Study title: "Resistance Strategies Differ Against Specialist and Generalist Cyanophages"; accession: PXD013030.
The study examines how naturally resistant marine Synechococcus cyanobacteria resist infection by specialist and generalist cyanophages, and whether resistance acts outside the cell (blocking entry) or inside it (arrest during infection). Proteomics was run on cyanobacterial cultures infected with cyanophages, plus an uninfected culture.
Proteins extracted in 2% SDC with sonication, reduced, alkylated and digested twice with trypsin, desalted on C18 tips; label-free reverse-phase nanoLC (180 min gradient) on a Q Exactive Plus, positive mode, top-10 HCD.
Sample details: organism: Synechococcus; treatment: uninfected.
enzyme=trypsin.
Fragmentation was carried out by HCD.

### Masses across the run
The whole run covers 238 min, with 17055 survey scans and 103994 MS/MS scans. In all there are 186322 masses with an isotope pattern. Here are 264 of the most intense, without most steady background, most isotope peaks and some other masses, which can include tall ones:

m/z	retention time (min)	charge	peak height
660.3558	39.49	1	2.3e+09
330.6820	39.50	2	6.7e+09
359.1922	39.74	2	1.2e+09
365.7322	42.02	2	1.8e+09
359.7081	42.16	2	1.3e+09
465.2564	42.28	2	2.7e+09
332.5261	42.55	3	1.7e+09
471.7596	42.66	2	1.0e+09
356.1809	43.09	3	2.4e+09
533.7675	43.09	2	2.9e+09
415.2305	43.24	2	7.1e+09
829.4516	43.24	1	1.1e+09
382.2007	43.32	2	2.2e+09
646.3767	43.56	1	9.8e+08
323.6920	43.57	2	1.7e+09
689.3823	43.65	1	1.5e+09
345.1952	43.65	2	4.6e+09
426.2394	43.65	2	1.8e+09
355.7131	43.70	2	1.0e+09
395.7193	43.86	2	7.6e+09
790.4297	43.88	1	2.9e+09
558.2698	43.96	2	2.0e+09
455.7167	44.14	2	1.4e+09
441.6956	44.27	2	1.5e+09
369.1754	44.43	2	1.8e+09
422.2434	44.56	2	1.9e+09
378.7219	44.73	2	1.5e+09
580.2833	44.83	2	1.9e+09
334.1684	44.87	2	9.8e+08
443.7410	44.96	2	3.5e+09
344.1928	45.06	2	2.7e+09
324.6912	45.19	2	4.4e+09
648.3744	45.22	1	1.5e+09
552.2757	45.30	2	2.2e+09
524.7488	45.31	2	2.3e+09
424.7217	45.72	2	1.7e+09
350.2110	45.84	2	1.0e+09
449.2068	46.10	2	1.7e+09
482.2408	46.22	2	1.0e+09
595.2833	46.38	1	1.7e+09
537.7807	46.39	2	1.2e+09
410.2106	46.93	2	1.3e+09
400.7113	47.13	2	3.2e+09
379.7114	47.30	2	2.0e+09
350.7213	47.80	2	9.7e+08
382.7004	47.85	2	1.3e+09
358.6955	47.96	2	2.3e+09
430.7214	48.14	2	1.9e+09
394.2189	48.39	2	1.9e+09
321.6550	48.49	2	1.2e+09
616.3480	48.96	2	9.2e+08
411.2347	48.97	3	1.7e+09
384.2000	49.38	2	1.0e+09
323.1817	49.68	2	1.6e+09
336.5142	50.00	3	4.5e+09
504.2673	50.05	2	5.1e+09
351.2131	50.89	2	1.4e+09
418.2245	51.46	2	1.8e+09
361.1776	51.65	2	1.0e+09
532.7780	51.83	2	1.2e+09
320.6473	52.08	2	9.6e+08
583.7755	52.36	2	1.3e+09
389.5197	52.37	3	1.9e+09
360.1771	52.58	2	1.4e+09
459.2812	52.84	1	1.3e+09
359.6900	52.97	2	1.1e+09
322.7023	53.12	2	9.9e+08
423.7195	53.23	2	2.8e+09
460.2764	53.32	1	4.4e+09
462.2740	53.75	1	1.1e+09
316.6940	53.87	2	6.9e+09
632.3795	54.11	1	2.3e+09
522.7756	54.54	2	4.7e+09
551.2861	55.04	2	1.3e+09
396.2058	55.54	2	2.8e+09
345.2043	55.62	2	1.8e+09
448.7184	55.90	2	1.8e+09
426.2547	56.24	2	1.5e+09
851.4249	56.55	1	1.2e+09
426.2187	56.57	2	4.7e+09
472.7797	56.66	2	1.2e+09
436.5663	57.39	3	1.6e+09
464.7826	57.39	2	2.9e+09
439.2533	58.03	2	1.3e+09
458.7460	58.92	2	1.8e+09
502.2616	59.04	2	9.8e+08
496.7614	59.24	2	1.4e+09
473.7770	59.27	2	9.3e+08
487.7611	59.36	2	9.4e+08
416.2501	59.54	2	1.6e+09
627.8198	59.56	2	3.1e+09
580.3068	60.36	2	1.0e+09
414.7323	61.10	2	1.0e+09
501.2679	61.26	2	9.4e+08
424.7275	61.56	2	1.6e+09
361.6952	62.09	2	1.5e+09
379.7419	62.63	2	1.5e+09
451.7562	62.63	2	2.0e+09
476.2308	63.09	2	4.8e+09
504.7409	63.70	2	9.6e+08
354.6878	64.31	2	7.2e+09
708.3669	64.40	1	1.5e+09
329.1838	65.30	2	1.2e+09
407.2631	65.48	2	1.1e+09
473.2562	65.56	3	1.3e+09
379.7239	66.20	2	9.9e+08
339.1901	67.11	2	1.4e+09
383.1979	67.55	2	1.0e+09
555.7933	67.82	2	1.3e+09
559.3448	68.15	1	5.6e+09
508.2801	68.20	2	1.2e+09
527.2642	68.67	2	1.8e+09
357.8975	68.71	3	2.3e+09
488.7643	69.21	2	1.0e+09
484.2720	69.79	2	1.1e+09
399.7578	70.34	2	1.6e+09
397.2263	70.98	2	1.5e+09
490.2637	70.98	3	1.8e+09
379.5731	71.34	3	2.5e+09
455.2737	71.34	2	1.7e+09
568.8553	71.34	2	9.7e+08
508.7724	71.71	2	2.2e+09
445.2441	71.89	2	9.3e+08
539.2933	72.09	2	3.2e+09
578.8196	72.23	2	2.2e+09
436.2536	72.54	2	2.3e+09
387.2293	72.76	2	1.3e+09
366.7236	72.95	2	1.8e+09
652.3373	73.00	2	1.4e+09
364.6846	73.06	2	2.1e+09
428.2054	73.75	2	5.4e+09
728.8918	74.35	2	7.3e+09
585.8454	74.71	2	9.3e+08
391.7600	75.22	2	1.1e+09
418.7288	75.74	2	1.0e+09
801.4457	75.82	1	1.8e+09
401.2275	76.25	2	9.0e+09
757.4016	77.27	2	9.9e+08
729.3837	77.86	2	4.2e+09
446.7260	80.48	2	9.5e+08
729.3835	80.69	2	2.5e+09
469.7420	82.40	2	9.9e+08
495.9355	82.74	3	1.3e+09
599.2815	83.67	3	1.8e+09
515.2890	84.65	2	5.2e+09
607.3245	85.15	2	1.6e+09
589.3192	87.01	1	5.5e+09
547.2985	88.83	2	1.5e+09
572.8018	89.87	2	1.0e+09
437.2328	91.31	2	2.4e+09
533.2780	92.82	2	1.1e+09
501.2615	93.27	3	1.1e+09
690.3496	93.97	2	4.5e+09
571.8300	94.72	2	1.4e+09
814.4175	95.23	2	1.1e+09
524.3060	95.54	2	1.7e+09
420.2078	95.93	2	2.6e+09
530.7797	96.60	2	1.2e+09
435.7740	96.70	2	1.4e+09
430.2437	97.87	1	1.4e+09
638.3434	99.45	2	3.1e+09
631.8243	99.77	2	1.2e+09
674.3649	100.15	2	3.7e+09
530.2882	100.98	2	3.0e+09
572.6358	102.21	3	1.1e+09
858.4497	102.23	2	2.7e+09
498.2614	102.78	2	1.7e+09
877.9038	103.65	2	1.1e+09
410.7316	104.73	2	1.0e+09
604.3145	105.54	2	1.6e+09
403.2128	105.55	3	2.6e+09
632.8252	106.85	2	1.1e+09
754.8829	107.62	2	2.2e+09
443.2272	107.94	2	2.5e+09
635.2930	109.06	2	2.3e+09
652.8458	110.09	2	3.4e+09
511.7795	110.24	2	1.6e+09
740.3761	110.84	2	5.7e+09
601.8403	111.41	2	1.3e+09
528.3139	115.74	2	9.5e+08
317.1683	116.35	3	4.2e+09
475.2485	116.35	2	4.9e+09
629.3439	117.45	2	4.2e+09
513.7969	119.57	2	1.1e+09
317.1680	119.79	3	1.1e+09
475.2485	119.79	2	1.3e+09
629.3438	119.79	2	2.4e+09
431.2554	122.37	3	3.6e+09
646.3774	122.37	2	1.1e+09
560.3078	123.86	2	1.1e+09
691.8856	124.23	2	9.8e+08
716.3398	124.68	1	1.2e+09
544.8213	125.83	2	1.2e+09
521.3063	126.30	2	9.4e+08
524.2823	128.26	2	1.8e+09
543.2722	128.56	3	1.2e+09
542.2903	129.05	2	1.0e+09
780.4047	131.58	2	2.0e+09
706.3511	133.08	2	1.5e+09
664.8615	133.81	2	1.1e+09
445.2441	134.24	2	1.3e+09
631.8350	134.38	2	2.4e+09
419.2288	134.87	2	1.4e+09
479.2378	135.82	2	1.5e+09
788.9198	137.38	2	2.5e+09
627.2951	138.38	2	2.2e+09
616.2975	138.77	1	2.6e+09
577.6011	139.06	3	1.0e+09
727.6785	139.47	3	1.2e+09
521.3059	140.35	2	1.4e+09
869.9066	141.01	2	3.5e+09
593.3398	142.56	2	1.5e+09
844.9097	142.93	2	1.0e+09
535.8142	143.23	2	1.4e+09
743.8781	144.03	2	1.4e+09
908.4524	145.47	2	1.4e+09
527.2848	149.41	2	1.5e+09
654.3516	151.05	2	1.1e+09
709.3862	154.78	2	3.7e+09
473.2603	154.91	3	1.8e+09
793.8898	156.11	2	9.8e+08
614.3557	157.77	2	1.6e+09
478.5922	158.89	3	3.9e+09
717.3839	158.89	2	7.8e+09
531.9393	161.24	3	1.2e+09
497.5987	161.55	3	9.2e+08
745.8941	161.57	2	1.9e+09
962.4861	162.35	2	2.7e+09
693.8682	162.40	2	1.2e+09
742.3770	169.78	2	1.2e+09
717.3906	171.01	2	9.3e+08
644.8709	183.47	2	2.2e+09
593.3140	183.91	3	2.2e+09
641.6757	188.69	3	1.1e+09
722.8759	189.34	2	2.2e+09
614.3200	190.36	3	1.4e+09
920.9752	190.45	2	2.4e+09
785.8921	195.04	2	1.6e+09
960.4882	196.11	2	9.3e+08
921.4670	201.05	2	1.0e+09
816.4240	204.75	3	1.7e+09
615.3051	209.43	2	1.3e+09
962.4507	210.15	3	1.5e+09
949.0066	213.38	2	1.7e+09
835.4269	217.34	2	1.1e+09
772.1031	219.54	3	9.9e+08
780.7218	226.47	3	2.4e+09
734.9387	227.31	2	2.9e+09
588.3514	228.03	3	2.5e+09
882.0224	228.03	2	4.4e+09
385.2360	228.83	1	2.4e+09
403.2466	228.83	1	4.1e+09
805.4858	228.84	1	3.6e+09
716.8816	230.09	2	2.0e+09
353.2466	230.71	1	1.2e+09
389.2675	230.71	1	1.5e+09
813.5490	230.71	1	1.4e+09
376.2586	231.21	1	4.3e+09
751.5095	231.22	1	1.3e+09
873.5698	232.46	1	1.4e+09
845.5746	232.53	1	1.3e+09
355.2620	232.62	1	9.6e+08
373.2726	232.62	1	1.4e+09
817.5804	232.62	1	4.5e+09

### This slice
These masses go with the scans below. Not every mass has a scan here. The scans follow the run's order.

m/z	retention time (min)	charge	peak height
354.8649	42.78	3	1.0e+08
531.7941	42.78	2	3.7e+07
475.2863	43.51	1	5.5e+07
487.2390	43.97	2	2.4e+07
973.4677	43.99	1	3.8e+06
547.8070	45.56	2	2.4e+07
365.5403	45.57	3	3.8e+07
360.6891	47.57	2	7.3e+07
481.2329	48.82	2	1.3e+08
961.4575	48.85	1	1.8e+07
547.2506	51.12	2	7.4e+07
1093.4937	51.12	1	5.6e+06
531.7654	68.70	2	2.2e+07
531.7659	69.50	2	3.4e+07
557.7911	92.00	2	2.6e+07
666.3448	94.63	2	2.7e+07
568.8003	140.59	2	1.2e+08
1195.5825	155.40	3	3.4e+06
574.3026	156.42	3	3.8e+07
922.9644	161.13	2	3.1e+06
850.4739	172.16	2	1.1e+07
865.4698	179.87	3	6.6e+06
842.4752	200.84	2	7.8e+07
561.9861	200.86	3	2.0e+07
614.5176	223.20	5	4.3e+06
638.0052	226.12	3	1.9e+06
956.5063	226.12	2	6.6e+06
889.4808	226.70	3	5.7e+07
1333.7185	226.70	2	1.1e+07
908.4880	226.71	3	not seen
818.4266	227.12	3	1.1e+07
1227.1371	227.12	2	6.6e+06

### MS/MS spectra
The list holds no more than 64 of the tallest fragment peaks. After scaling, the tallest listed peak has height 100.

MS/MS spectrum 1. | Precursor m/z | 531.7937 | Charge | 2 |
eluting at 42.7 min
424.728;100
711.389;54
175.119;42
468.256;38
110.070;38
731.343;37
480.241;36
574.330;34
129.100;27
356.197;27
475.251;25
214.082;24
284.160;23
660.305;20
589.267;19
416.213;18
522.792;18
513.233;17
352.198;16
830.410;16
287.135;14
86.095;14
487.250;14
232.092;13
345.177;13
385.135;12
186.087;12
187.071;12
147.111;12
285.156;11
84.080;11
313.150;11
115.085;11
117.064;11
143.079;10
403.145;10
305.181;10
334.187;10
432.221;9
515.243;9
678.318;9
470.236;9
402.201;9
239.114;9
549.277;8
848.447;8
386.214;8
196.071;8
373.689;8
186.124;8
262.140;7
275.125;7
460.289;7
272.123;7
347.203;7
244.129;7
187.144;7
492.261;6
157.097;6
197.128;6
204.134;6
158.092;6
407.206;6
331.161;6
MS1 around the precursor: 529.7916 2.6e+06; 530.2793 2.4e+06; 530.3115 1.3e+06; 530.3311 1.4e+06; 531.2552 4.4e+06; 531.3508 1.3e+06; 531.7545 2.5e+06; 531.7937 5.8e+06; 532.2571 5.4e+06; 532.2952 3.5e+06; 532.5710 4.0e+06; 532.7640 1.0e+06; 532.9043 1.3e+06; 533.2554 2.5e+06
Annotated peaks: 175.12 is y1 +R; 347.20 is y3 +AT; 460.29 is y4 +L; 574.33 is y5 +N; 711.39 is y6 +H; 356.20 is y6^2; 848.45 is y7 +H; 424.73 is y7^2; 475.25 is y8^2 +T; 352.20 is b3 +LTH; 158.09 is y1-NH3; 416.21 is y7-NH3^2; 197.13 is b2-H2O; 334.19 is b3-H2O; 187.14 is a2; 522.79 is precursor-H2O^2; 239.11 is internal TH; 275.13 is internal HH; 86.10 is L/I immonium; 110.07 is H immonium
Top hit: LTHHNLATR
Confidence in the match: very strong
Not ruled out: none close

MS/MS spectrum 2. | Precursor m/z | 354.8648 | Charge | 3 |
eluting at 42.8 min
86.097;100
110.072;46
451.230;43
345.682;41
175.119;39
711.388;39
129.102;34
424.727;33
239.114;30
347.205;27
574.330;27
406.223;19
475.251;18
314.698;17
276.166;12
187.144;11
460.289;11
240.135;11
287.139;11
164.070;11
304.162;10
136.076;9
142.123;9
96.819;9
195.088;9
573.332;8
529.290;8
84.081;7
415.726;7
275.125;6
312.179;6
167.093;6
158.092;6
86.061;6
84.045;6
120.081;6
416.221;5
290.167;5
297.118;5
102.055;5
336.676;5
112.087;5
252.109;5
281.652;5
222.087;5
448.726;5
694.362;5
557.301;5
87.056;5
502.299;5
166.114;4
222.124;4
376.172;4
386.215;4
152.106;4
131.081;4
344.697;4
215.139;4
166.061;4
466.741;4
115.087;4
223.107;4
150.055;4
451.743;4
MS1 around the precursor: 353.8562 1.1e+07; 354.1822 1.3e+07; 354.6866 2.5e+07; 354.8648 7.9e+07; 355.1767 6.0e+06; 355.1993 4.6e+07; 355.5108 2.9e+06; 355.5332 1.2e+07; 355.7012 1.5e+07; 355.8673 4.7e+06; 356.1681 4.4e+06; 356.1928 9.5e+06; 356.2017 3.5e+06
Same neutral mass as scan 1, at another charge and at about the same time. Recurring here: scan 1's y1, y3, y4, y5, y6, y7^2 and y8^2.
Annotated peaks: 175.12 is y1 +R; 276.17 is y2 +T; 347.21 is y3 +A; 460.29 is y4 +L; 574.33 is y5 +N; 711.39 is y6 +H; 424.73 is y7^2 +H; 475.25 is y8^2 +T; 215.14 is b2 +LT; 158.09 is y1-NH3; 557.30 is y5-NH3; 694.36 is y6-NH3; 415.73 is y7-H2O^2; 466.74 is y8-NH3^2; 187.14 is a2; 239.11 is internal TH; 252.11 is internal HN; 275.13 is internal HH; 376.17 is internal THH; 86.10 is L/I immonium; 87.06 is N immonium; 110.07 is H immonium; 112.09 is R-NH3 immonium
Top hit: LTHHNLATR
Confidence in the match: very strong
Not ruled out: none close

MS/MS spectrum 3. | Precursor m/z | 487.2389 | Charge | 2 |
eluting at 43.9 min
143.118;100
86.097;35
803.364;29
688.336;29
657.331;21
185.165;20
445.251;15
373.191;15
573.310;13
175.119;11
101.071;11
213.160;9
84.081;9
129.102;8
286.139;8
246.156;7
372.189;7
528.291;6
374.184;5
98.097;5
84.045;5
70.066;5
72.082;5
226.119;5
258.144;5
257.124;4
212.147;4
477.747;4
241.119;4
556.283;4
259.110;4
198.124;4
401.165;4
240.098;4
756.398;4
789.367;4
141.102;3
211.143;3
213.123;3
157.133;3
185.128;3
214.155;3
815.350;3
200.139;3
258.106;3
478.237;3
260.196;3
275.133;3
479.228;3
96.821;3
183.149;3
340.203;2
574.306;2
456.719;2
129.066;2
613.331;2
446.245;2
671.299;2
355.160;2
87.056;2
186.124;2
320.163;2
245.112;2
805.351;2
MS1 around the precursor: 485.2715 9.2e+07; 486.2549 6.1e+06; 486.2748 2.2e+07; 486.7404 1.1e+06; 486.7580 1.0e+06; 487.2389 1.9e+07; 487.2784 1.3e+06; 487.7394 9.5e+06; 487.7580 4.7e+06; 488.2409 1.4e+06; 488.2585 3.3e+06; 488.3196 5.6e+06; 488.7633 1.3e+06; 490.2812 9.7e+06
Annotated peaks: 175.12 is y1 +R; 246.16 is y2 +A; 445.25 is y4 +AQ; 573.31 is y5 +Q; 688.34 is y6 +D; 803.36 is y7 +D; 286.14 is b2 +(cam)-LD; 401.17 is b3 +D; 556.28 is y5-NH3; 143.12 is a1; 258.14 is a2; 478.24 is precursor-H2O^2; 84.05 is Q-NH3 immonium; 86.10 is L/I immonium; 101.07 is Q immonium
Top hit: (cam)-LDDQAQAR
Confidence in the match: strong
Not ruled out: none close

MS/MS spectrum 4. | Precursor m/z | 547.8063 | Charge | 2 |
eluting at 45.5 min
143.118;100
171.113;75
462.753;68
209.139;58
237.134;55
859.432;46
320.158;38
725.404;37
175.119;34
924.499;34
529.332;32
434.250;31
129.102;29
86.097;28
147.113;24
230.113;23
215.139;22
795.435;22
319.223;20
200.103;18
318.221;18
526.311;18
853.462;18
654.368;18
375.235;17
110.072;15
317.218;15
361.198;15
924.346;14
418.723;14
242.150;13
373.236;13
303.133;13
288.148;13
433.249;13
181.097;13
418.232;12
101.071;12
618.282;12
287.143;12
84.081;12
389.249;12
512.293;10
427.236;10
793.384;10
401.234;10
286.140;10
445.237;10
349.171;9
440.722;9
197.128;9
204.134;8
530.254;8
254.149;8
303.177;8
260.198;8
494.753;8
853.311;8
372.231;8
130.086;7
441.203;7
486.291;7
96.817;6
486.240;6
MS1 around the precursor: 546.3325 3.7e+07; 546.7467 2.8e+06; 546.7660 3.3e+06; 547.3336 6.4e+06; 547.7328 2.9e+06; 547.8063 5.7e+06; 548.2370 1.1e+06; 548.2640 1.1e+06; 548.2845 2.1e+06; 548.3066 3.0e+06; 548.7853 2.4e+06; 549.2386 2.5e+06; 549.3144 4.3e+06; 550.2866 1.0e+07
Annotated peaks: 175.12 is y1 +R; 389.25 is y3 +TL; 526.31 is y4 +H; 654.37 is y5 +Q; 725.40 is y6 +A; 853.46 is y7 +Q; 427.24 is y7^2; 924.50 is y8 +A; 462.75 is y8^2; 512.29 is y9^2 +V; 171.11 is b2 +AV; 242.15 is b3 +A; 418.23 is y7-H2O^2; 418.72 is y7-NH3^2; 143.12 is a2; 197.13 is internal TL-H2O; 200.10 is internal AQ; 215.14 is internal TL; 86.10 is L/I immonium; 101.07 is Q immonium; 110.07 is H immonium
Top hit: AVAQAQHTLR
Confidence in the match: very strong
Not ruled out: none close

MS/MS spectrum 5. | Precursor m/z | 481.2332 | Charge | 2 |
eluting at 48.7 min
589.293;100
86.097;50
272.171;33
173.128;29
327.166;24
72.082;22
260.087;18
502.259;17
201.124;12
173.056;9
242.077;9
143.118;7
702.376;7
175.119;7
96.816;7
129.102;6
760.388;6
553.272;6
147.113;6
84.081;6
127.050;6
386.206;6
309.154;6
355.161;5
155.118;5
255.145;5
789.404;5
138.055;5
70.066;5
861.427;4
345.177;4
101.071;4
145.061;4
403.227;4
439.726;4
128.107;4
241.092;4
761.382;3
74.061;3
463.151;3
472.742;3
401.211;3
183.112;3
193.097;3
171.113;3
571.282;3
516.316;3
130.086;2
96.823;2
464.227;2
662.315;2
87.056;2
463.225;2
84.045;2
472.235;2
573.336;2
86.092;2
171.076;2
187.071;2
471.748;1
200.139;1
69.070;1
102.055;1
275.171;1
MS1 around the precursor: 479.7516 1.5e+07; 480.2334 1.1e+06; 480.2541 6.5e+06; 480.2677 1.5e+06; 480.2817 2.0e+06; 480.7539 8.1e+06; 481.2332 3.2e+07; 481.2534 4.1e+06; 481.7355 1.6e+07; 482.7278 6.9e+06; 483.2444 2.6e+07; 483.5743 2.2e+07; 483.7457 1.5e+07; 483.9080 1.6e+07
Annotated peaks: 175.12 is y1 +R; 272.17 is y2 +P; 401.21 is y3 +E; 502.26 is y4 +T; 589.29 is y5 +S; 702.38 is y6 +I; 789.40 is y7 +S; 173.06 is b2 +GD; 260.09 is b3 +S; 255.15 is y2-NH3; 571.28 is y5-H2O; 386.21 is y7-H2O^2; 242.08 is b3-H2O; 355.16 is b4-H2O; 145.06 is a2; 173.13 is internal SI-CO; 183.11 is internal SI-H2O; 201.12 is internal SI; 70.07 is P immonium; 74.06 is T immonium; 84.05 is E-H2O immonium; 86.10 is L/I immonium; 102.06 is E immonium
Top hit: GDSISTEPR
Confidence in the match: very strong
Not ruled out: none close

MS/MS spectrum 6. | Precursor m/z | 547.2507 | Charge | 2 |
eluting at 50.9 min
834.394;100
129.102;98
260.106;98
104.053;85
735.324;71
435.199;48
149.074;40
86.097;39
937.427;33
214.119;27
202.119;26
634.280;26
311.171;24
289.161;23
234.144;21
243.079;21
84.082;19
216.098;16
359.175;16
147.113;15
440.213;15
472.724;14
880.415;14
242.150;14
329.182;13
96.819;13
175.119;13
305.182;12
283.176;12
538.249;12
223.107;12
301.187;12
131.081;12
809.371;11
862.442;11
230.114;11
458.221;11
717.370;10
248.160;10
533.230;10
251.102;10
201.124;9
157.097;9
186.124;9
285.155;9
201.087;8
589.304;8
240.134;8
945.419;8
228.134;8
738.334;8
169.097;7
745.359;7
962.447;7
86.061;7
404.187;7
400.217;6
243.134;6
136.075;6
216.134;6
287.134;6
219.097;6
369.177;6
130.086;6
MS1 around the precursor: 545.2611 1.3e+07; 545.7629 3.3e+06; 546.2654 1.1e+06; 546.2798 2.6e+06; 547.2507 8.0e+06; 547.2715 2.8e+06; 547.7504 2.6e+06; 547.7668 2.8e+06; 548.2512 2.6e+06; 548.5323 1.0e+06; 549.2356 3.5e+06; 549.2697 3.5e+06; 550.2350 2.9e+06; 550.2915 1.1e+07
Annotated peaks: 175.12 is y1 +R; 289.16 is y3 +GG; 404.19 is y4 +D; 533.23 is y5 +E; 634.28 is y6 +T; 735.32 is y7 +T; 834.39 is y8 +V; 962.45 is y9 +Q; 260.11 is b2 +MQ; 359.18 is b3 +V; 945.42 is y9-NH3; 472.72 is y9-H2O^2; 243.08 is b2-NH3; 538.25 is precursor-H2O^2; 201.12 is internal VT; 228.13 is internal QV; 311.17 is internal QVT-H2O; 329.18 is internal QVT; 104.05 is M immonium
Top hit: MQVTTEDGGR
Confidence in the match: very strong
Not ruled out: none close

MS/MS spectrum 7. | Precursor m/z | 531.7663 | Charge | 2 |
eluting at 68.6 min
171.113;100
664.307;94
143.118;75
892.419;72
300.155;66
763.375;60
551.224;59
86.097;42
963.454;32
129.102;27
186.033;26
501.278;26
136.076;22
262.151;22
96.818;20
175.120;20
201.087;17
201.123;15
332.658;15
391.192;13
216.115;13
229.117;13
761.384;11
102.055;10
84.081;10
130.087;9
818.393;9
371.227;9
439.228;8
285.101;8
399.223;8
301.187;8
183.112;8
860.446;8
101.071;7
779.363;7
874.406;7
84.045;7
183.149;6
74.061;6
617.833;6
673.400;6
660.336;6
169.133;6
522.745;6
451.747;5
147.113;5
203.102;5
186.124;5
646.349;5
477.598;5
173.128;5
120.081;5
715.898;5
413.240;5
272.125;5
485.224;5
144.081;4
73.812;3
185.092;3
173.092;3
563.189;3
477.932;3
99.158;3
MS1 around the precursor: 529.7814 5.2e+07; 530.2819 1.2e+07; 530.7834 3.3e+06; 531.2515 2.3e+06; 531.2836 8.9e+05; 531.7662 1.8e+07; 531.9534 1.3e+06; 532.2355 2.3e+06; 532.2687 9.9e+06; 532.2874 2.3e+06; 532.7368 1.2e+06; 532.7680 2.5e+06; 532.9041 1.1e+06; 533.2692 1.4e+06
Annotated peaks: 175.12 is y1 +R; 262.15 is y2 +S; 391.19 is y3 +E; 551.22 is y4 +C(cam); 664.31 is y5 +L; 332.66 is y5^2; 763.38 is y6 +V; 892.42 is y7 +Q(deam); 963.45 is y8 +A; 171.11 is b2 +VA; 300.16 is b3 +Q(deam); 399.22 is b4 +V; 874.41 is y7-H2O; 143.12 is a2; 371.23 is a4; 173.09 is internal AQ(deam)-CO; 201.09 is internal AQ(deam); 201.12 is internal Q(deam)V-CO; 229.12 is internal Q(deam)V; 413.24 is internal AQ(deam)VL; 84.05 is E-H2O immonium; 86.10 is L/I immonium; 102.06 is E immonium
Top hit: VAQ(deam)VLC(cam)ESR
Confidence in the match: very strong
Not ruled out: none close

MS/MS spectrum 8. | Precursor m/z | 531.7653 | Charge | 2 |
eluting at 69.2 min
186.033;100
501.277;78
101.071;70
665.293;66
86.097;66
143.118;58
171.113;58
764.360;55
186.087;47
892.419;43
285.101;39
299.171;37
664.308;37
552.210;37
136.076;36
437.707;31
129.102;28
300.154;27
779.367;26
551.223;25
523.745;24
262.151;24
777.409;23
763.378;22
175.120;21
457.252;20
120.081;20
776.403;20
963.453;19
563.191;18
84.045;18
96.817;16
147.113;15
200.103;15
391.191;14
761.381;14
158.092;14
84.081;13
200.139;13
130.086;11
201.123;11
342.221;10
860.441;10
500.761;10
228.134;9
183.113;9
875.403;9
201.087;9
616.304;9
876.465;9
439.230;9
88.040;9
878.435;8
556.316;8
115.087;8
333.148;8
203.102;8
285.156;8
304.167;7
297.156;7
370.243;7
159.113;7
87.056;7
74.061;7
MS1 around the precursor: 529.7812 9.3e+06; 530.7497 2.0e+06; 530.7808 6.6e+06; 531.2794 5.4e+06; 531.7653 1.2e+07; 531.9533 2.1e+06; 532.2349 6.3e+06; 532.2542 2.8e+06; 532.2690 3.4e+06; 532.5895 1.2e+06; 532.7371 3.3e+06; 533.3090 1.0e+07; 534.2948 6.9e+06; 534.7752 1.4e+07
The same precursor as scan 7. Recurring here: that scan's y1, y2, y3, y4, y5, y6, y7 and y8.
Annotated peaks: 175.12 is y1 +R; 262.15 is y2 +S; 391.19 is y3 +E; 551.22 is y4 +C(cam); 664.31 is y5 +L; 763.38 is y6 +V; 892.42 is y7 +Q(deam); 963.45 is y8 +A; 171.11 is b2 +VA; 300.15 is b3 +Q(deam); 158.09 is y1-NH3; 875.40 is y7-NH3; 437.71 is y7-H2O^2; 143.12 is a2; 84.05 is E-H2O immonium; 86.10 is L/I immonium
Top hit: VAQ(deam)VLC(cam)ESR
Confidence in the match: moderate
Not ruled out: none close

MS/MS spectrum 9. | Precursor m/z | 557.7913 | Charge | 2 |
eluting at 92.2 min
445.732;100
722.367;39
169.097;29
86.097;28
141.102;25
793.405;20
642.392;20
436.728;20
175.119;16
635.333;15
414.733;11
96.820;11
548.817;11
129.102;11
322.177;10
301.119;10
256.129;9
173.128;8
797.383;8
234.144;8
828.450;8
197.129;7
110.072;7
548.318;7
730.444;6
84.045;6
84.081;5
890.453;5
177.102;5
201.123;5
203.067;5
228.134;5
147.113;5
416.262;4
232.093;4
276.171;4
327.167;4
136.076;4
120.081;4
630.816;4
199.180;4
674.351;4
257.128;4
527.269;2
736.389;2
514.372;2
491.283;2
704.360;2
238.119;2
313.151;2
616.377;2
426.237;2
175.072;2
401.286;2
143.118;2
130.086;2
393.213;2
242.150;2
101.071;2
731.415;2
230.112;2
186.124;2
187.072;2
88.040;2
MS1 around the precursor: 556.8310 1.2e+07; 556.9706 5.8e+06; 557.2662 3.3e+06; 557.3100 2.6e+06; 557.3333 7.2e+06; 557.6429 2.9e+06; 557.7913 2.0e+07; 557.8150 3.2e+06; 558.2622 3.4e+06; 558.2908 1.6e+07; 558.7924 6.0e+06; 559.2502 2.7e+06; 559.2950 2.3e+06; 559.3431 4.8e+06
Annotated peaks: 147.11 is y1 +K; 234.14 is y2 +S; 491.28 is y5 +GSL; 635.33 is y7 +GS; 722.37 is y8 +S; 793.41 is y9 +A; 890.45 is y10 +P; 445.73 is y10^2; 322.18 is b3 +(pyro)-QIP; 393.21 is b4 +A; 129.10 is y1-H2O; 130.09 is y1-NH3; 704.36 is y8-H2O; 436.73 is y10-H2O^2; 84.05 is a1; 197.13 is a2; 141.10 is internal PA-CO; 169.10 is internal PA; 173.13 is internal SL-CO; 201.12 is internal SL; 232.09 is internal SGS; 238.12 is internal PAS-H2O; 256.13 is internal PAS; 313.15 is internal PASG; 84.08 is K-NH3 immonium; 86.10 is L/I immonium; 101.07 is Q immonium
Top hit: (pyro)-QIPASGSGSLSK
Confidence in the match: very strong
Not ruled out: none close

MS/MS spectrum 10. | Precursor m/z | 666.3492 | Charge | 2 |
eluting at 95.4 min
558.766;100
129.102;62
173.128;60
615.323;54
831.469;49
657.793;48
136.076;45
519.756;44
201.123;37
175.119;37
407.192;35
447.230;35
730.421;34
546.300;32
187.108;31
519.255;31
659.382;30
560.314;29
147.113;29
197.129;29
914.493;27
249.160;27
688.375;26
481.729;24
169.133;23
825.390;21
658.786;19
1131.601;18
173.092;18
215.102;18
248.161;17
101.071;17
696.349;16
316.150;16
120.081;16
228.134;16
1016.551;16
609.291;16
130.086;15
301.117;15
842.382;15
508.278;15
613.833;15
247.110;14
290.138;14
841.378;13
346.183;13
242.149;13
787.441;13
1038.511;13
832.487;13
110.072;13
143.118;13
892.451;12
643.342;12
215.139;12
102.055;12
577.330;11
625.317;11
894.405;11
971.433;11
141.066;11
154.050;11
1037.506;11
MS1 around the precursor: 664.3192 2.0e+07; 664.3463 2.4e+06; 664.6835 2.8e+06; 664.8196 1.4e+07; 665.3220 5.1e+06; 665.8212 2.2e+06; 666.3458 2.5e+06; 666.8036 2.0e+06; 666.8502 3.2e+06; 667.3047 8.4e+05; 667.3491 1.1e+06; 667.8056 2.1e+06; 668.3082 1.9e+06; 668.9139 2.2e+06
Annotated peaks: 175.12 is y1 +R; 346.18 is y4 +GGG; 447.23 is y5 +T; 546.30 is y6 +V; 659.38 is y7 +L; 730.42 is y8 +A; 831.47 is y9 +T; 1016.55 is y11 +GQ; 201.12 is b2 +SL; 316.15 is b3 +D; 613.83 is y13-H2O^2; 173.13 is a2; 101.07 is Q immonium
Top hit: SLDGQTALVTGGGR
Confidence in the match: very strong
Not ruled out: none close

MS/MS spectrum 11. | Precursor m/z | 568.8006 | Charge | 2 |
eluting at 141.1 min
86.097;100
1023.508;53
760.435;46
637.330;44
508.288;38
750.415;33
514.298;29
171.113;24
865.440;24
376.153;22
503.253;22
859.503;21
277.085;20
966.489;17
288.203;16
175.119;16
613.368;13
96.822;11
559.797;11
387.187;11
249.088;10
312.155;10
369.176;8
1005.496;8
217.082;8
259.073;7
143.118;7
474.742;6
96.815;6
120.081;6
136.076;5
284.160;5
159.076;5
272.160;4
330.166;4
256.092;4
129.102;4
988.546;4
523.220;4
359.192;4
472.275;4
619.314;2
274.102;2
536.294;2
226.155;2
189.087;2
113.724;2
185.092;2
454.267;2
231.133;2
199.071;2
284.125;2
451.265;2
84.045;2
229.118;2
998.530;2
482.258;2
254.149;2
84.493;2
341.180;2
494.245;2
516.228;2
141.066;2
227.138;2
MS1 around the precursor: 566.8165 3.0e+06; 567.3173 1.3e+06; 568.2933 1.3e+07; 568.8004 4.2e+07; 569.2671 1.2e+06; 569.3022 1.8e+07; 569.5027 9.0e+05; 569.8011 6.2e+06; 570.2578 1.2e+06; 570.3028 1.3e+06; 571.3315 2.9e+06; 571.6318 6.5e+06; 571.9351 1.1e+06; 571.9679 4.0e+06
Annotated peaks: 175.12 is y1 +R; 288.20 is y2 +I; 451.27 is y3 +Y; 508.29 is y4 +G; 637.33 is y5 +E; 750.42 is y6 +L; 865.44 is y7 +D; 966.49 is y8 +T; 1023.51 is y9 +G; 171.11 is b2 +IG; 272.16 is b3 +T; 387.19 is b4 +D; 619.31 is y5-H2O; 474.74 is y8-H2O^2; 1005.50 is y9-H2O; 503.25 is y9-H2O^2; 254.15 is b3-H2O; 369.18 is b4-H2O; 482.26 is b5-H2O; 143.12 is a2; 359.19 is a4; 559.80 is precursor-H2O^2; 141.07 is internal GT-H2O; 159.08 is internal GT; 189.09 is internal TD-CO; 199.07 is internal TD-H2O; 217.08 is internal TD; 229.12 is internal DL; 256.09 is internal GTD-H2O; 274.10 is internal GTD; 312.16 is internal TDL-H2O; 330.17 is internal TDL; 84.05 is E-H2O immonium; 86.10 is L/I immonium; 136.08 is Y immonium
Top hit: IGTDLEGYIR
Confidence in the match: very strong
Not ruled out: none close
Probably co-isolated: M(ox)EVFVPELR/2 at m/z 568.29, with 277.09 is b2; 376.15 is b3; 514.30 is y4; 523.22 is b4; 613.37 is y5; 760.44 is y6; 859.50 is y7; 988.55 is y8

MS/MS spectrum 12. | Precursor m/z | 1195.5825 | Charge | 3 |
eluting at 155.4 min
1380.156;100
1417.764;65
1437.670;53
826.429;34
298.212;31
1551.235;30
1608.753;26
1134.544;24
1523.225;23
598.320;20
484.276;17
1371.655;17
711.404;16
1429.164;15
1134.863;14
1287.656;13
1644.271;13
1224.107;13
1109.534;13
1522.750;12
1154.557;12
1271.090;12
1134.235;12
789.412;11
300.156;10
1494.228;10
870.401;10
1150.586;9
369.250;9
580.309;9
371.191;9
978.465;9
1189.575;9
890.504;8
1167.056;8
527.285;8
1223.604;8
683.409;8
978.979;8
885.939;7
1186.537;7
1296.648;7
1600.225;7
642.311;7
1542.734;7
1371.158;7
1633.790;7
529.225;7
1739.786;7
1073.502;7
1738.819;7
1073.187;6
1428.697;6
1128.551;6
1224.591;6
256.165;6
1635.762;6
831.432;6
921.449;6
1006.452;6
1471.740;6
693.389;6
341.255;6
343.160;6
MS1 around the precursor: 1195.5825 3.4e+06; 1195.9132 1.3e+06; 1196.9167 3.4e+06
Annotated peaks: 890.50 is y8; 1287.66 is y12; 1633.79 is y16; 885.94 is y17^2 +H; 921.45 is y18^2 +A; 978.47 is y19^2 +N; 1109.53 is y21^2 +YV; 1167.06 is y22^2 +D; 1223.60 is y23^2 +I; 1380.16 is y26^2 +PSE; 1437.67 is y27^2 +D; 1494.23 is y28^2 +I; 1522.75 is y29^2 +G; 1551.24 is y30^2 +G; 1608.75 is y31^2 +D; 1644.27 is y32^2 +A; 298.21 is b3 +LAL; 369.25 is b4 +A; 484.28 is b5 +D; 598.32 is b7 +GG; 711.40 is b8 +I; 826.43 is b9 +D; 1371.66 is y13-NH3; 1371.16 is y26-H2O^2; 1429.16 is y27-NH3^2; 1542.73 is y30-NH3^2; 1600.23 is y31-NH3^2; 1635.76 is y32-NH3^2; 580.31 is b7-H2O; 693.39 is b8-H2O; 1224.59 is b25-H2O^2; 341.26 is a4; 683.41 is a8; 1189.58 is precursor-H2O^3; 256.17 is internal ALA; 300.16 is internal LAD; 343.16 is internal DGGI; 371.19 is internal ALAD; 1224.11 is y23^2 M+1
Top hit: LALADGGIDPSEIDYVNAHGTSTPANDKNETSAIK
Confidence in the match: strong
Not ruled out: none close

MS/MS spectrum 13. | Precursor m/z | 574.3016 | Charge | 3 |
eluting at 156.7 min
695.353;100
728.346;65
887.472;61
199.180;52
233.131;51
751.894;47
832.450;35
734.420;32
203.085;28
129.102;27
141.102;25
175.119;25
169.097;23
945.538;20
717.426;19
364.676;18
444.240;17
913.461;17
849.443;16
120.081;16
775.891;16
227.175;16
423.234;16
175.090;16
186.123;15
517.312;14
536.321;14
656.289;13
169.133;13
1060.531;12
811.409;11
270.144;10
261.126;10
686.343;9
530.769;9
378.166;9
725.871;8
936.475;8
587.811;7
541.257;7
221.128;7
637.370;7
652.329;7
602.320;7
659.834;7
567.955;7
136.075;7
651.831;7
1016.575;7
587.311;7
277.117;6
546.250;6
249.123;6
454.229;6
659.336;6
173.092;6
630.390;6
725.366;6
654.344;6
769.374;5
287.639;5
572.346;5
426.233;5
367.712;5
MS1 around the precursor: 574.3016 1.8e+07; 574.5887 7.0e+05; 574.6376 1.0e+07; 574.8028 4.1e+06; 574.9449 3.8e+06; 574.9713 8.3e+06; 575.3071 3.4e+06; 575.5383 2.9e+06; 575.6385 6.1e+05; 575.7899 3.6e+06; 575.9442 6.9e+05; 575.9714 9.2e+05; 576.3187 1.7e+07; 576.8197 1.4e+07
Annotated peaks: -
Top hit: no confident match

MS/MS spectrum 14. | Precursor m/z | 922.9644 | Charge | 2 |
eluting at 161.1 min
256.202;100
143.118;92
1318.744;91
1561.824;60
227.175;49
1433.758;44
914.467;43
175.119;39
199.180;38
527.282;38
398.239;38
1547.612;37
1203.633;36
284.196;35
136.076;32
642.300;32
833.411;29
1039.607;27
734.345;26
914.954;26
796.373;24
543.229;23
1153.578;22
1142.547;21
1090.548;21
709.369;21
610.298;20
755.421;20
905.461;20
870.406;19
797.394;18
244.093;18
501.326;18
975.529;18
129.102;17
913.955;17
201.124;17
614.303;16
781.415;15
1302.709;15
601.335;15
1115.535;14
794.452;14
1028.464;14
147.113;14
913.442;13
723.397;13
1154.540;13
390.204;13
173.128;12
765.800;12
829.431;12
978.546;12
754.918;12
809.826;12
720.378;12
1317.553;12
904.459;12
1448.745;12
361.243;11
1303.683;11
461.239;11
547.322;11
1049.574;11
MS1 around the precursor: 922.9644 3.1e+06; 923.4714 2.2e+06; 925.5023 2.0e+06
Annotated peaks: 147.11 is y1 +K; 361.24 is y3 +TL; 547.32 is y4 +W; 975.53 is y8; 1090.55 is y9 +D; 1203.63 is y10 +L; 1302.71 is y11 +V; 720.38 is y12^2 +H; 543.23 is b5; 642.30 is b6 +V; 870.41 is b8 +LD; 129.10 is y1-H2O; 797.39 is y14-NH3^2; 614.30 is a6; 913.96 is precursor-H2O^2
Top hit: SFGNHVLDATQQWTLK
Confidence in the match: very strong
Not ruled out: none close

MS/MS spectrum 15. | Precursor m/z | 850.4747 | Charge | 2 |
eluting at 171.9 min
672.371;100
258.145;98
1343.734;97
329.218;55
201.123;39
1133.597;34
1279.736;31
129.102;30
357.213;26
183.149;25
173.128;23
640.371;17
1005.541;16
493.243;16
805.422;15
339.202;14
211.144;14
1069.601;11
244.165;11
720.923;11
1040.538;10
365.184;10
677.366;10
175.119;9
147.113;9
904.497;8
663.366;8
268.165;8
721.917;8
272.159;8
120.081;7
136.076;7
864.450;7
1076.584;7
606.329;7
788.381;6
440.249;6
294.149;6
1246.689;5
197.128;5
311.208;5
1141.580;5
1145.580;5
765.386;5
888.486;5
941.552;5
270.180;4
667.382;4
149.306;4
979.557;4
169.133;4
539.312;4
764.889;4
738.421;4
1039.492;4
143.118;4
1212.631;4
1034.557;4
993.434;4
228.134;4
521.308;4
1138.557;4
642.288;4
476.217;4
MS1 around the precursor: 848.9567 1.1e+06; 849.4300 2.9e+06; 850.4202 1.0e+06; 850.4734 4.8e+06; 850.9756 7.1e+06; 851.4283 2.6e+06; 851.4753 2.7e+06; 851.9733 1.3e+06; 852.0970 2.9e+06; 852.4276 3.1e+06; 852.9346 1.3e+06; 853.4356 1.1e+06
Annotated peaks: 147.11 is y1 +K; 294.15 is y2 +M(ox); 365.18 is y3 +A; 493.24 is y4 +Q; 606.33 is y5 +I; 677.37 is y6 +A; 805.42 is y7 +Q; 904.50 is y8 +V; 1005.54 is y9 +T; 1076.58 is y10 +A; 1133.60 is y11 +G; 1246.69 is y12 +I; 1343.73 is y13 +P; 672.37 is y13^2; 201.12 is b2 +SL; 258.15 is b3 +G; 357.21 is b4 +V; 129.10 is y1-H2O; 476.22 is y4-NH3; 1069.60 is y11-CH4SO; 1279.74 is y13-CH4SO; 640.37 is y13-CH4SO^2; 663.37 is y13-H2O^2; 339.20 is b4-H2O; 173.13 is a2; 329.22 is a4; 169.13 is internal VP-CO; 183.15 is internal PI-CO; 197.13 is internal VP; 211.14 is internal PI; 228.13 is internal VQ; 268.17 is internal PIG; 270.18 is internal LGV; 272.16 is internal ATV; 440.25 is internal PIGAT
Top hit: SLGVPIGATVQAIQAM(ox)K
Confidence in the match: very strong
Not ruled out: none close

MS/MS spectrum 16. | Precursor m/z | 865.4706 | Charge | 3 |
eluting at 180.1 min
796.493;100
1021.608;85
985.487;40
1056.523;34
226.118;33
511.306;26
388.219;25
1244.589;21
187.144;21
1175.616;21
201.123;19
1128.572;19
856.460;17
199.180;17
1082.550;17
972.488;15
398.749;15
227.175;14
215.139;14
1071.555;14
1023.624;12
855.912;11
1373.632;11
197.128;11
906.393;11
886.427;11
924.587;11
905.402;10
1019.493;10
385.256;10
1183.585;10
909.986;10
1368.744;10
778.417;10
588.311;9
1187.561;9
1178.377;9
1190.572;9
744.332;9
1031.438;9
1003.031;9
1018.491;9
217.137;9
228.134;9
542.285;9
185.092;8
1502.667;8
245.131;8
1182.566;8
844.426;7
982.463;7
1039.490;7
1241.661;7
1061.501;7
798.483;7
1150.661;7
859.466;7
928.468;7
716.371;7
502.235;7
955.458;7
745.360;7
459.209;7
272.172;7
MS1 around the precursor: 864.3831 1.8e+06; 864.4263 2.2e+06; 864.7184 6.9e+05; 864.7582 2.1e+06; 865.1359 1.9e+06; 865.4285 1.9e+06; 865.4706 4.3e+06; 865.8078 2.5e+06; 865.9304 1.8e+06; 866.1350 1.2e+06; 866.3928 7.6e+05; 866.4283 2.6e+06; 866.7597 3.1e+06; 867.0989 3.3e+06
Annotated peaks: 796.49 is y7; 398.75 is y7^2; 1021.61 is y9 +PQ; 511.31 is y9^2; 1150.66 is y10 +E; 245.13 is b2 +LM; 502.24 is b5 +AGE; 716.37 is b7 +TL; 844.43 is b8 +Q; 972.49 is b9 +Q; 1071.56 is b10 +V; 1128.57 is b11 +G; 1241.66 is b12 +L; 955.46 is b9-NH3; 217.14 is a2; 859.47 is precursor-NH3^3
Top hit: LMAGETLQQVGLTTEPQPPLQTIK picked at isotope +1
Confidence in the match: strong
Not ruled out: none close

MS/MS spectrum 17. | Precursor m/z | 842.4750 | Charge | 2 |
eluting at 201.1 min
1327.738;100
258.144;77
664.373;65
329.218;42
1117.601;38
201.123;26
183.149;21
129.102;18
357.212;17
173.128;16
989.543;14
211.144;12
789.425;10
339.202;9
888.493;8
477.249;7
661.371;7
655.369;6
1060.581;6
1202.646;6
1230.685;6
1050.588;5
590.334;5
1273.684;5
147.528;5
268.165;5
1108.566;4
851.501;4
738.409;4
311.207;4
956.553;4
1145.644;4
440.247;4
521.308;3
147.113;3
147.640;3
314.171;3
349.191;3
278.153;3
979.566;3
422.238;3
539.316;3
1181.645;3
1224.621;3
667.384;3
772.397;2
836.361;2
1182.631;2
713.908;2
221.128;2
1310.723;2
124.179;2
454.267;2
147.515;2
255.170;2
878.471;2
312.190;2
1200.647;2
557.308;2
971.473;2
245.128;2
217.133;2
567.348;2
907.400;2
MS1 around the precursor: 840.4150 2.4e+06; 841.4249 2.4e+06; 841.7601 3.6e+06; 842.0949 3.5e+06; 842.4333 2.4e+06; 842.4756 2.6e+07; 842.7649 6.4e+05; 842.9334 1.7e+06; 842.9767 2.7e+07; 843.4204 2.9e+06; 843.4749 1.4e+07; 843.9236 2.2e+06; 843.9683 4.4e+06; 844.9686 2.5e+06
Compared with scan 15, this peptide measures about 16.00 Da lighter. The peaks in common include scan 15's b2, b3, b4 and y1. Shifted by that mass: that scan's y2 to 278.15, y3 to 349.19, y4 to 477.25, y5 to 590.33, y6 to 661.37.
Annotated peaks: 147.11 is y1 +K; 278.15 is y2 +M; 349.19 is y3 +A; 477.25 is y4 +Q; 590.33 is y5 +I; 661.37 is y6 +A; 789.43 is y7 +Q; 888.49 is y8 +V; 989.54 is y9 +T; 1060.58 is y10 +A; 1117.60 is y11 +G; 1230.69 is y12 +I; 1327.74 is y13 +P; 664.37 is y13^2; 713.91 is y14^2 +V; 201.12 is b2 +SL; 258.14 is b3 +G; 357.21 is b4 +V; 454.27 is b5 +P; 567.35 is b6 +I; 129.10 is y1-H2O; 772.40 is y7-NH3; 1310.72 is y13-NH3; 655.37 is y13-H2O^2; 339.20 is b4-H2O; 173.13 is a2; 329.22 is a4; 183.15 is internal PI-CO; 211.14 is internal PI; 268.17 is internal PIG; 440.25 is internal PIGAT; 539.32 is internal PIGATV
Top hit: SLGVPIGATVQAIQAMK
Confidence in the match: very strong
Not ruled out: none close

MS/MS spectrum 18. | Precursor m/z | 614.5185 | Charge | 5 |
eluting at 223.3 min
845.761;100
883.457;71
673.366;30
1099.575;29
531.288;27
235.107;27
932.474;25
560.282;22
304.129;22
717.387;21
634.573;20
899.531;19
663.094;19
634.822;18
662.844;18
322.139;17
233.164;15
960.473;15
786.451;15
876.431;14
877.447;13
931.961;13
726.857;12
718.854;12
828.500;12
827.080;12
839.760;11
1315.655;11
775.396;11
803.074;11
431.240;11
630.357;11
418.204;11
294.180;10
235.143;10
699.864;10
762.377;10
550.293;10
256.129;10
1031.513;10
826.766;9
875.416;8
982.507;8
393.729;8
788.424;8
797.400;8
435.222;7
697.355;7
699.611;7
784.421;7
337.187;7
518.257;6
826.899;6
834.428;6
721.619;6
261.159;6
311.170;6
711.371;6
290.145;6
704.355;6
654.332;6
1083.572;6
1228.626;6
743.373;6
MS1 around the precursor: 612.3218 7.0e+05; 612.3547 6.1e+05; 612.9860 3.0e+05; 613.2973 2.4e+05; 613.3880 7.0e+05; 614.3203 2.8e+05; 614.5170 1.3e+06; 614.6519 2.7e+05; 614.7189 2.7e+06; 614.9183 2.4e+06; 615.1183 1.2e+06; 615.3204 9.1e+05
Annotated peaks: 294.18 is y2 +FK; 431.24 is y3 +H; 560.28 is y4 +E; 673.37 is y5 +L; 337.19 is y5^2; 786.45 is y6 +L; 393.73 is y6^2; 1099.58 is y9 +PSE; 550.29 is y9^2; 1228.63 is y10 +E; 1315.66 is y11 +S; 726.86 is y12^2 +H; 762.38 is y13^2 +A; 826.90 is y14^2 +E; 876.43 is y15^2 +V; 982.51 is y17^2 +VL; 803.07 is y21^3; 845.76 is y23^3 +GA; 883.46 is y24^3 +L; 932.47 is y25^3 +F; 256.13 is b3-H2O; 233.16 is internal FL-CO; 235.11 is internal SF; 261.16 is internal FL; 304.13 is internal SSF-H2O; 322.14 is internal SSF; 435.22 is internal SSFL
Top hit: VSSFLGAEADKVLVEAHSEPSELLEHFK
Confidence in the match: very strong
Not ruled out: none close
Probably co-isolated: YVSYALLAGDASVLQDR/3 at m/z 614.32, with 290.15 is y2; 418.20 is y3; 531.29 is y4; 630.36 is y5; 697.36 is b6; 717.39 is y6; 788.42 is y7; 960.47 is y9; 1031.51 is y10

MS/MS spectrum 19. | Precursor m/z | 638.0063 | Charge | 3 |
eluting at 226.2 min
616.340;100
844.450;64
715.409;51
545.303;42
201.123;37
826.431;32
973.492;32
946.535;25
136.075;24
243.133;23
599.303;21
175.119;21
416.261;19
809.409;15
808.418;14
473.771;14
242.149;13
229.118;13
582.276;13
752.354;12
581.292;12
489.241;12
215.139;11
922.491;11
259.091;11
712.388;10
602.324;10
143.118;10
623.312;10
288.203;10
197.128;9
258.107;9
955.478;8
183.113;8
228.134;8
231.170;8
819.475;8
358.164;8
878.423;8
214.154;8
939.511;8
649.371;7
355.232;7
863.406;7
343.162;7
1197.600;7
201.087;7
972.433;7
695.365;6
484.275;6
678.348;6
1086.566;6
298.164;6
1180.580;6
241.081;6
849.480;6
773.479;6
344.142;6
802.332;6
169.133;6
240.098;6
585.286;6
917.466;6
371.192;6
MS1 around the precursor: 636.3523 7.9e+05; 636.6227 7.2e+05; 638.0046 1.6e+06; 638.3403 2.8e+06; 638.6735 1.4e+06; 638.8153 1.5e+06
Annotated peaks: 175.12 is y1 +R; 288.20 is y2 +L; 416.26 is y3 +Q; 545.30 is y4 +E; 616.34 is y5 +A; 715.41 is y6 +V; 844.45 is y7 +E; 973.49 is y8 +E; 242.15 is b2 +QL; 355.23 is b3 +L; 484.28 is b4 +E; 599.30 is b5 +D; 712.39 is b6 +L; 826.43 is b7 +N; 939.51 is b8 +L; 1197.60 is b10 +EE; 955.48 is y8-H2O; 581.29 is b5-H2O; 582.28 is b5-NH3; 695.37 is b6-NH3; 808.42 is b7-H2O; 809.41 is b7-NH3; 922.49 is b8-NH3; 1180.58 is b10-NH3; 214.15 is a2; 201.09 is internal AE; 201.12 is internal DL-CO; 215.14 is internal LE-CO; 228.13 is internal LN; 229.12 is internal DL; 240.10 is internal EQ-H2O; 241.08 is internal EE-H2O; 243.13 is internal LE; 258.11 is internal EQ; 259.09 is internal EE; 343.16 is internal DLN; 371.19 is internal EQL
Top hit: QLLEDLNLEEVAEQLR
Confidence in the match: very strong
Not ruled out: none close

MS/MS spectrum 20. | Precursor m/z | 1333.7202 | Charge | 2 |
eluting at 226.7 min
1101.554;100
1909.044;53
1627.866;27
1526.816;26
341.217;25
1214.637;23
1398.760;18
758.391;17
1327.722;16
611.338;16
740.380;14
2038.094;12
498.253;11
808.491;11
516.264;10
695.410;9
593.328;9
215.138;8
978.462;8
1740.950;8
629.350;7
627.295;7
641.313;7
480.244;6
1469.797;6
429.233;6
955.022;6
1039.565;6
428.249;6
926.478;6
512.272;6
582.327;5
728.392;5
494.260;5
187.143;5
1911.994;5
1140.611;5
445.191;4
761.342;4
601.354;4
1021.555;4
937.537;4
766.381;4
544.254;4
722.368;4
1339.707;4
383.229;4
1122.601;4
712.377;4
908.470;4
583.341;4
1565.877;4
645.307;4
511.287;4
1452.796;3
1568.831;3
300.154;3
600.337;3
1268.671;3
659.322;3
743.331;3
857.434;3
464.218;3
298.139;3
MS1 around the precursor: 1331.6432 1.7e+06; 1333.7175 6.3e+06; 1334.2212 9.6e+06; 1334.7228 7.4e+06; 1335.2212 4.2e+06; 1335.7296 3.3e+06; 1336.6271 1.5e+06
Annotated peaks: 341.22 is y3 +PPK; 428.25 is y4 +S; 600.34 is y6 +AT; 728.39 is y7 +Q; 857.43 is y8 +E; 1101.55 is y10 +PF; 1214.64 is y11 +I; 1327.72 is y12 +L; 1398.76 is y13 +A; 1469.80 is y14 +A; 1526.82 is y15 +G; 1627.87 is y16 +T; 1740.95 is y17 +L; 1909.04 is y19 +PA; 955.02 is y19^2; 2038.09 is y20 +E; 215.14 is b2 +TI; 429.23 is b4 +VD; 516.26 is b5 +S; 629.35 is b6 +I; 758.39 is b7 +E; 926.48 is b9 +PA; 1039.57 is b10 +L; 1140.61 is b11 +T; 1268.67 is b13 +GA; 1339.71 is b14 +A; 1452.80 is b15 +L; 1565.88 is b16 +I; 511.29 is y5-H2O; 512.27 is y5-NH3; 582.33 is y6-H2O; 498.25 is b5-H2O; 611.34 is b6-H2O; 740.38 is b7-H2O; 908.47 is b9-H2O; 1021.56 is b10-H2O; 1122.60 is b11-H2O; 187.14 is a2; 601.35 is a6; 298.14 is internal EPA; 383.23 is internal PALT; 445.19 is internal DSIE
Top hit: TIVDSIEPALTGAALIPFEQATSPPK
Confidence in the match: very strong
Not ruled out: none close

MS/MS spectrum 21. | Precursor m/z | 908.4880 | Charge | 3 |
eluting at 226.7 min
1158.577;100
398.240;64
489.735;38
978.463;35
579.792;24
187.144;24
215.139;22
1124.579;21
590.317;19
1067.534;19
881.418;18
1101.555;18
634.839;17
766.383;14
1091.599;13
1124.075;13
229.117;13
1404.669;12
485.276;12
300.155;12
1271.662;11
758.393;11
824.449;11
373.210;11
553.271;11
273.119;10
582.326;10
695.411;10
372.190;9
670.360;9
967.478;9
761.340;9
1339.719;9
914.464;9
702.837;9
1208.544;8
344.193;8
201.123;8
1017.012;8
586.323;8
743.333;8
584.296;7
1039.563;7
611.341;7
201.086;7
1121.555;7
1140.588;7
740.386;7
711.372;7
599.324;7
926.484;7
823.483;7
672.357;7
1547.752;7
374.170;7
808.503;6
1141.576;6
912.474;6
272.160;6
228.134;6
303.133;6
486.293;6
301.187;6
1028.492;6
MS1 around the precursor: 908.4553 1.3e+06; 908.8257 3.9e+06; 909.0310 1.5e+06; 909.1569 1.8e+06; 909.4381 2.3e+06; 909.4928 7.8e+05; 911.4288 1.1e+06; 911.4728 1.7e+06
Annotated peaks: -
Top hit: no reliable match

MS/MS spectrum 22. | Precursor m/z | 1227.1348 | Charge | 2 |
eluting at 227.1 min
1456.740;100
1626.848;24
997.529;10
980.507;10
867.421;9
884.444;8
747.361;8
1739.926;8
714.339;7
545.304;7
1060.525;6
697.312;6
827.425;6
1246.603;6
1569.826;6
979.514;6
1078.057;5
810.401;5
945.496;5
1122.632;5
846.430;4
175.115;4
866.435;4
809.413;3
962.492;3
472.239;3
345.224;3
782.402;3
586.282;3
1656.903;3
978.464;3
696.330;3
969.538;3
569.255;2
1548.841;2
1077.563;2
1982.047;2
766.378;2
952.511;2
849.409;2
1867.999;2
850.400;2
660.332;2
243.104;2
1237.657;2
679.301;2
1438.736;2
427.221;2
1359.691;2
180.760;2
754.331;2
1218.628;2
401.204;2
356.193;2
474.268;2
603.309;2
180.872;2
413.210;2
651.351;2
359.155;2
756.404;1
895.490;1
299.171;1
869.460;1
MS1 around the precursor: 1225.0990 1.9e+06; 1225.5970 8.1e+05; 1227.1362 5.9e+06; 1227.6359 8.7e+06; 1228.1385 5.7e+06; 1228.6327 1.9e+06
Annotated peaks: 345.22 is y3 +AVR; 474.27 is y4 +E; 545.30 is y5 +A; 660.33 is y6 +D; 747.36 is y7 +S; 846.43 is y8 +V; 945.50 is y9 +V; 1060.53 is y10 +D; 1246.60 is y11 +W; 1359.69 is y12 +L; 1456.74 is y13 +P; 1569.83 is y14 +I; 1626.85 is y15 +G; 1739.93 is y16 +L; 1868.00 is y17 +Q; 1982.05 is y18 +N; 401.20 is b4; 472.24 is b5 +A; 586.28 is b6 +N; 714.34 is b7 +Q; 827.43 is b8 +L; 884.44 is b9 +G; 997.53 is b10 +I; 1438.74 is y13-H2O; 569.26 is b6-NH3; 696.33 is b7-H2O; 697.31 is b7-NH3; 809.41 is b8-H2O; 810.40 is b8-NH3; 866.44 is b9-H2O; 867.42 is b9-NH3; 979.51 is b10-H2O; 980.51 is b10-NH3; 1077.56 is b11-NH3; 969.54 is a10; 1218.63 is precursor-NH3^2; 299.17 is internal QLG; 356.19 is internal NQL; 359.16 is internal TDAA
Top hit: LTDAANQLGIPLWDVVSDAEAVR
Confidence in the match: very strong
Not ruled out: none close

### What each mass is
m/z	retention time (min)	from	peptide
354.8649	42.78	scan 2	LTHHNLATR
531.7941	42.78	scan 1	LTHHNLATR
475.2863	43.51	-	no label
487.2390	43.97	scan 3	(cam)-LDDQAQAR
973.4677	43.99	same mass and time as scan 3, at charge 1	(cam)-LDDQAQAR
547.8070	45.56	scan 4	AVAQAQHTLR
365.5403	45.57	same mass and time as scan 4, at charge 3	AVAQAQHTLR
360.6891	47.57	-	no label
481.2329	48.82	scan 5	GDSISTEPR
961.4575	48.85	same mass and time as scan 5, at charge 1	GDSISTEPR
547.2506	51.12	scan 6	MQVTTEDGGR
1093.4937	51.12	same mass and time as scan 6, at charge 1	MQVTTEDGGR
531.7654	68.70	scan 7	VAQ(deam)VLC(cam)ESR
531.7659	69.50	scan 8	VAQ(deam)VLC(cam)ESR (uncertain)
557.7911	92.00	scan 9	(pyro)-QIPASGSGSLSK
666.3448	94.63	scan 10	SLDGQTALVTGGGR
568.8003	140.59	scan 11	IGTDLEGYIR
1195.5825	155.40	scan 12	LALADGGIDPSEIDYVNAHGTSTPANDKNETSAIK
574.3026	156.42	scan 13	no label
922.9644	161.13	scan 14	SFGNHVLDATQQWTLK
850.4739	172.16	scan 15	SLGVPIGATVQAIQAM(ox)K
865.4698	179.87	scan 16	LMAGETLQQVGLTTEPQPPLQTIK picked at isotope +1
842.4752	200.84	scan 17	SLGVPIGATVQAIQAMK
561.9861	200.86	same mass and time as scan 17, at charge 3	SLGVPIGATVQAIQAMK
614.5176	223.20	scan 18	VSSFLGAEADKVLVEAHSEPSELLEHFK
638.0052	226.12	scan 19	QLLEDLNLEEVAEQLR
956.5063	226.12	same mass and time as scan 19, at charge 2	QLLEDLNLEEVAEQLR
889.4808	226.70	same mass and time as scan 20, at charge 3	TIVDSIEPALTGAALIPFEQATSPPK
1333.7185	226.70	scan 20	TIVDSIEPALTGAALIPFEQATSPPK
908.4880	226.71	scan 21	no label
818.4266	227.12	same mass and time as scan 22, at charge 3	LTDAANQLGIPLWDVVSDAEAVR
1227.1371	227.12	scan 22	LTDAANQLGIPLWDVVSDAEAVR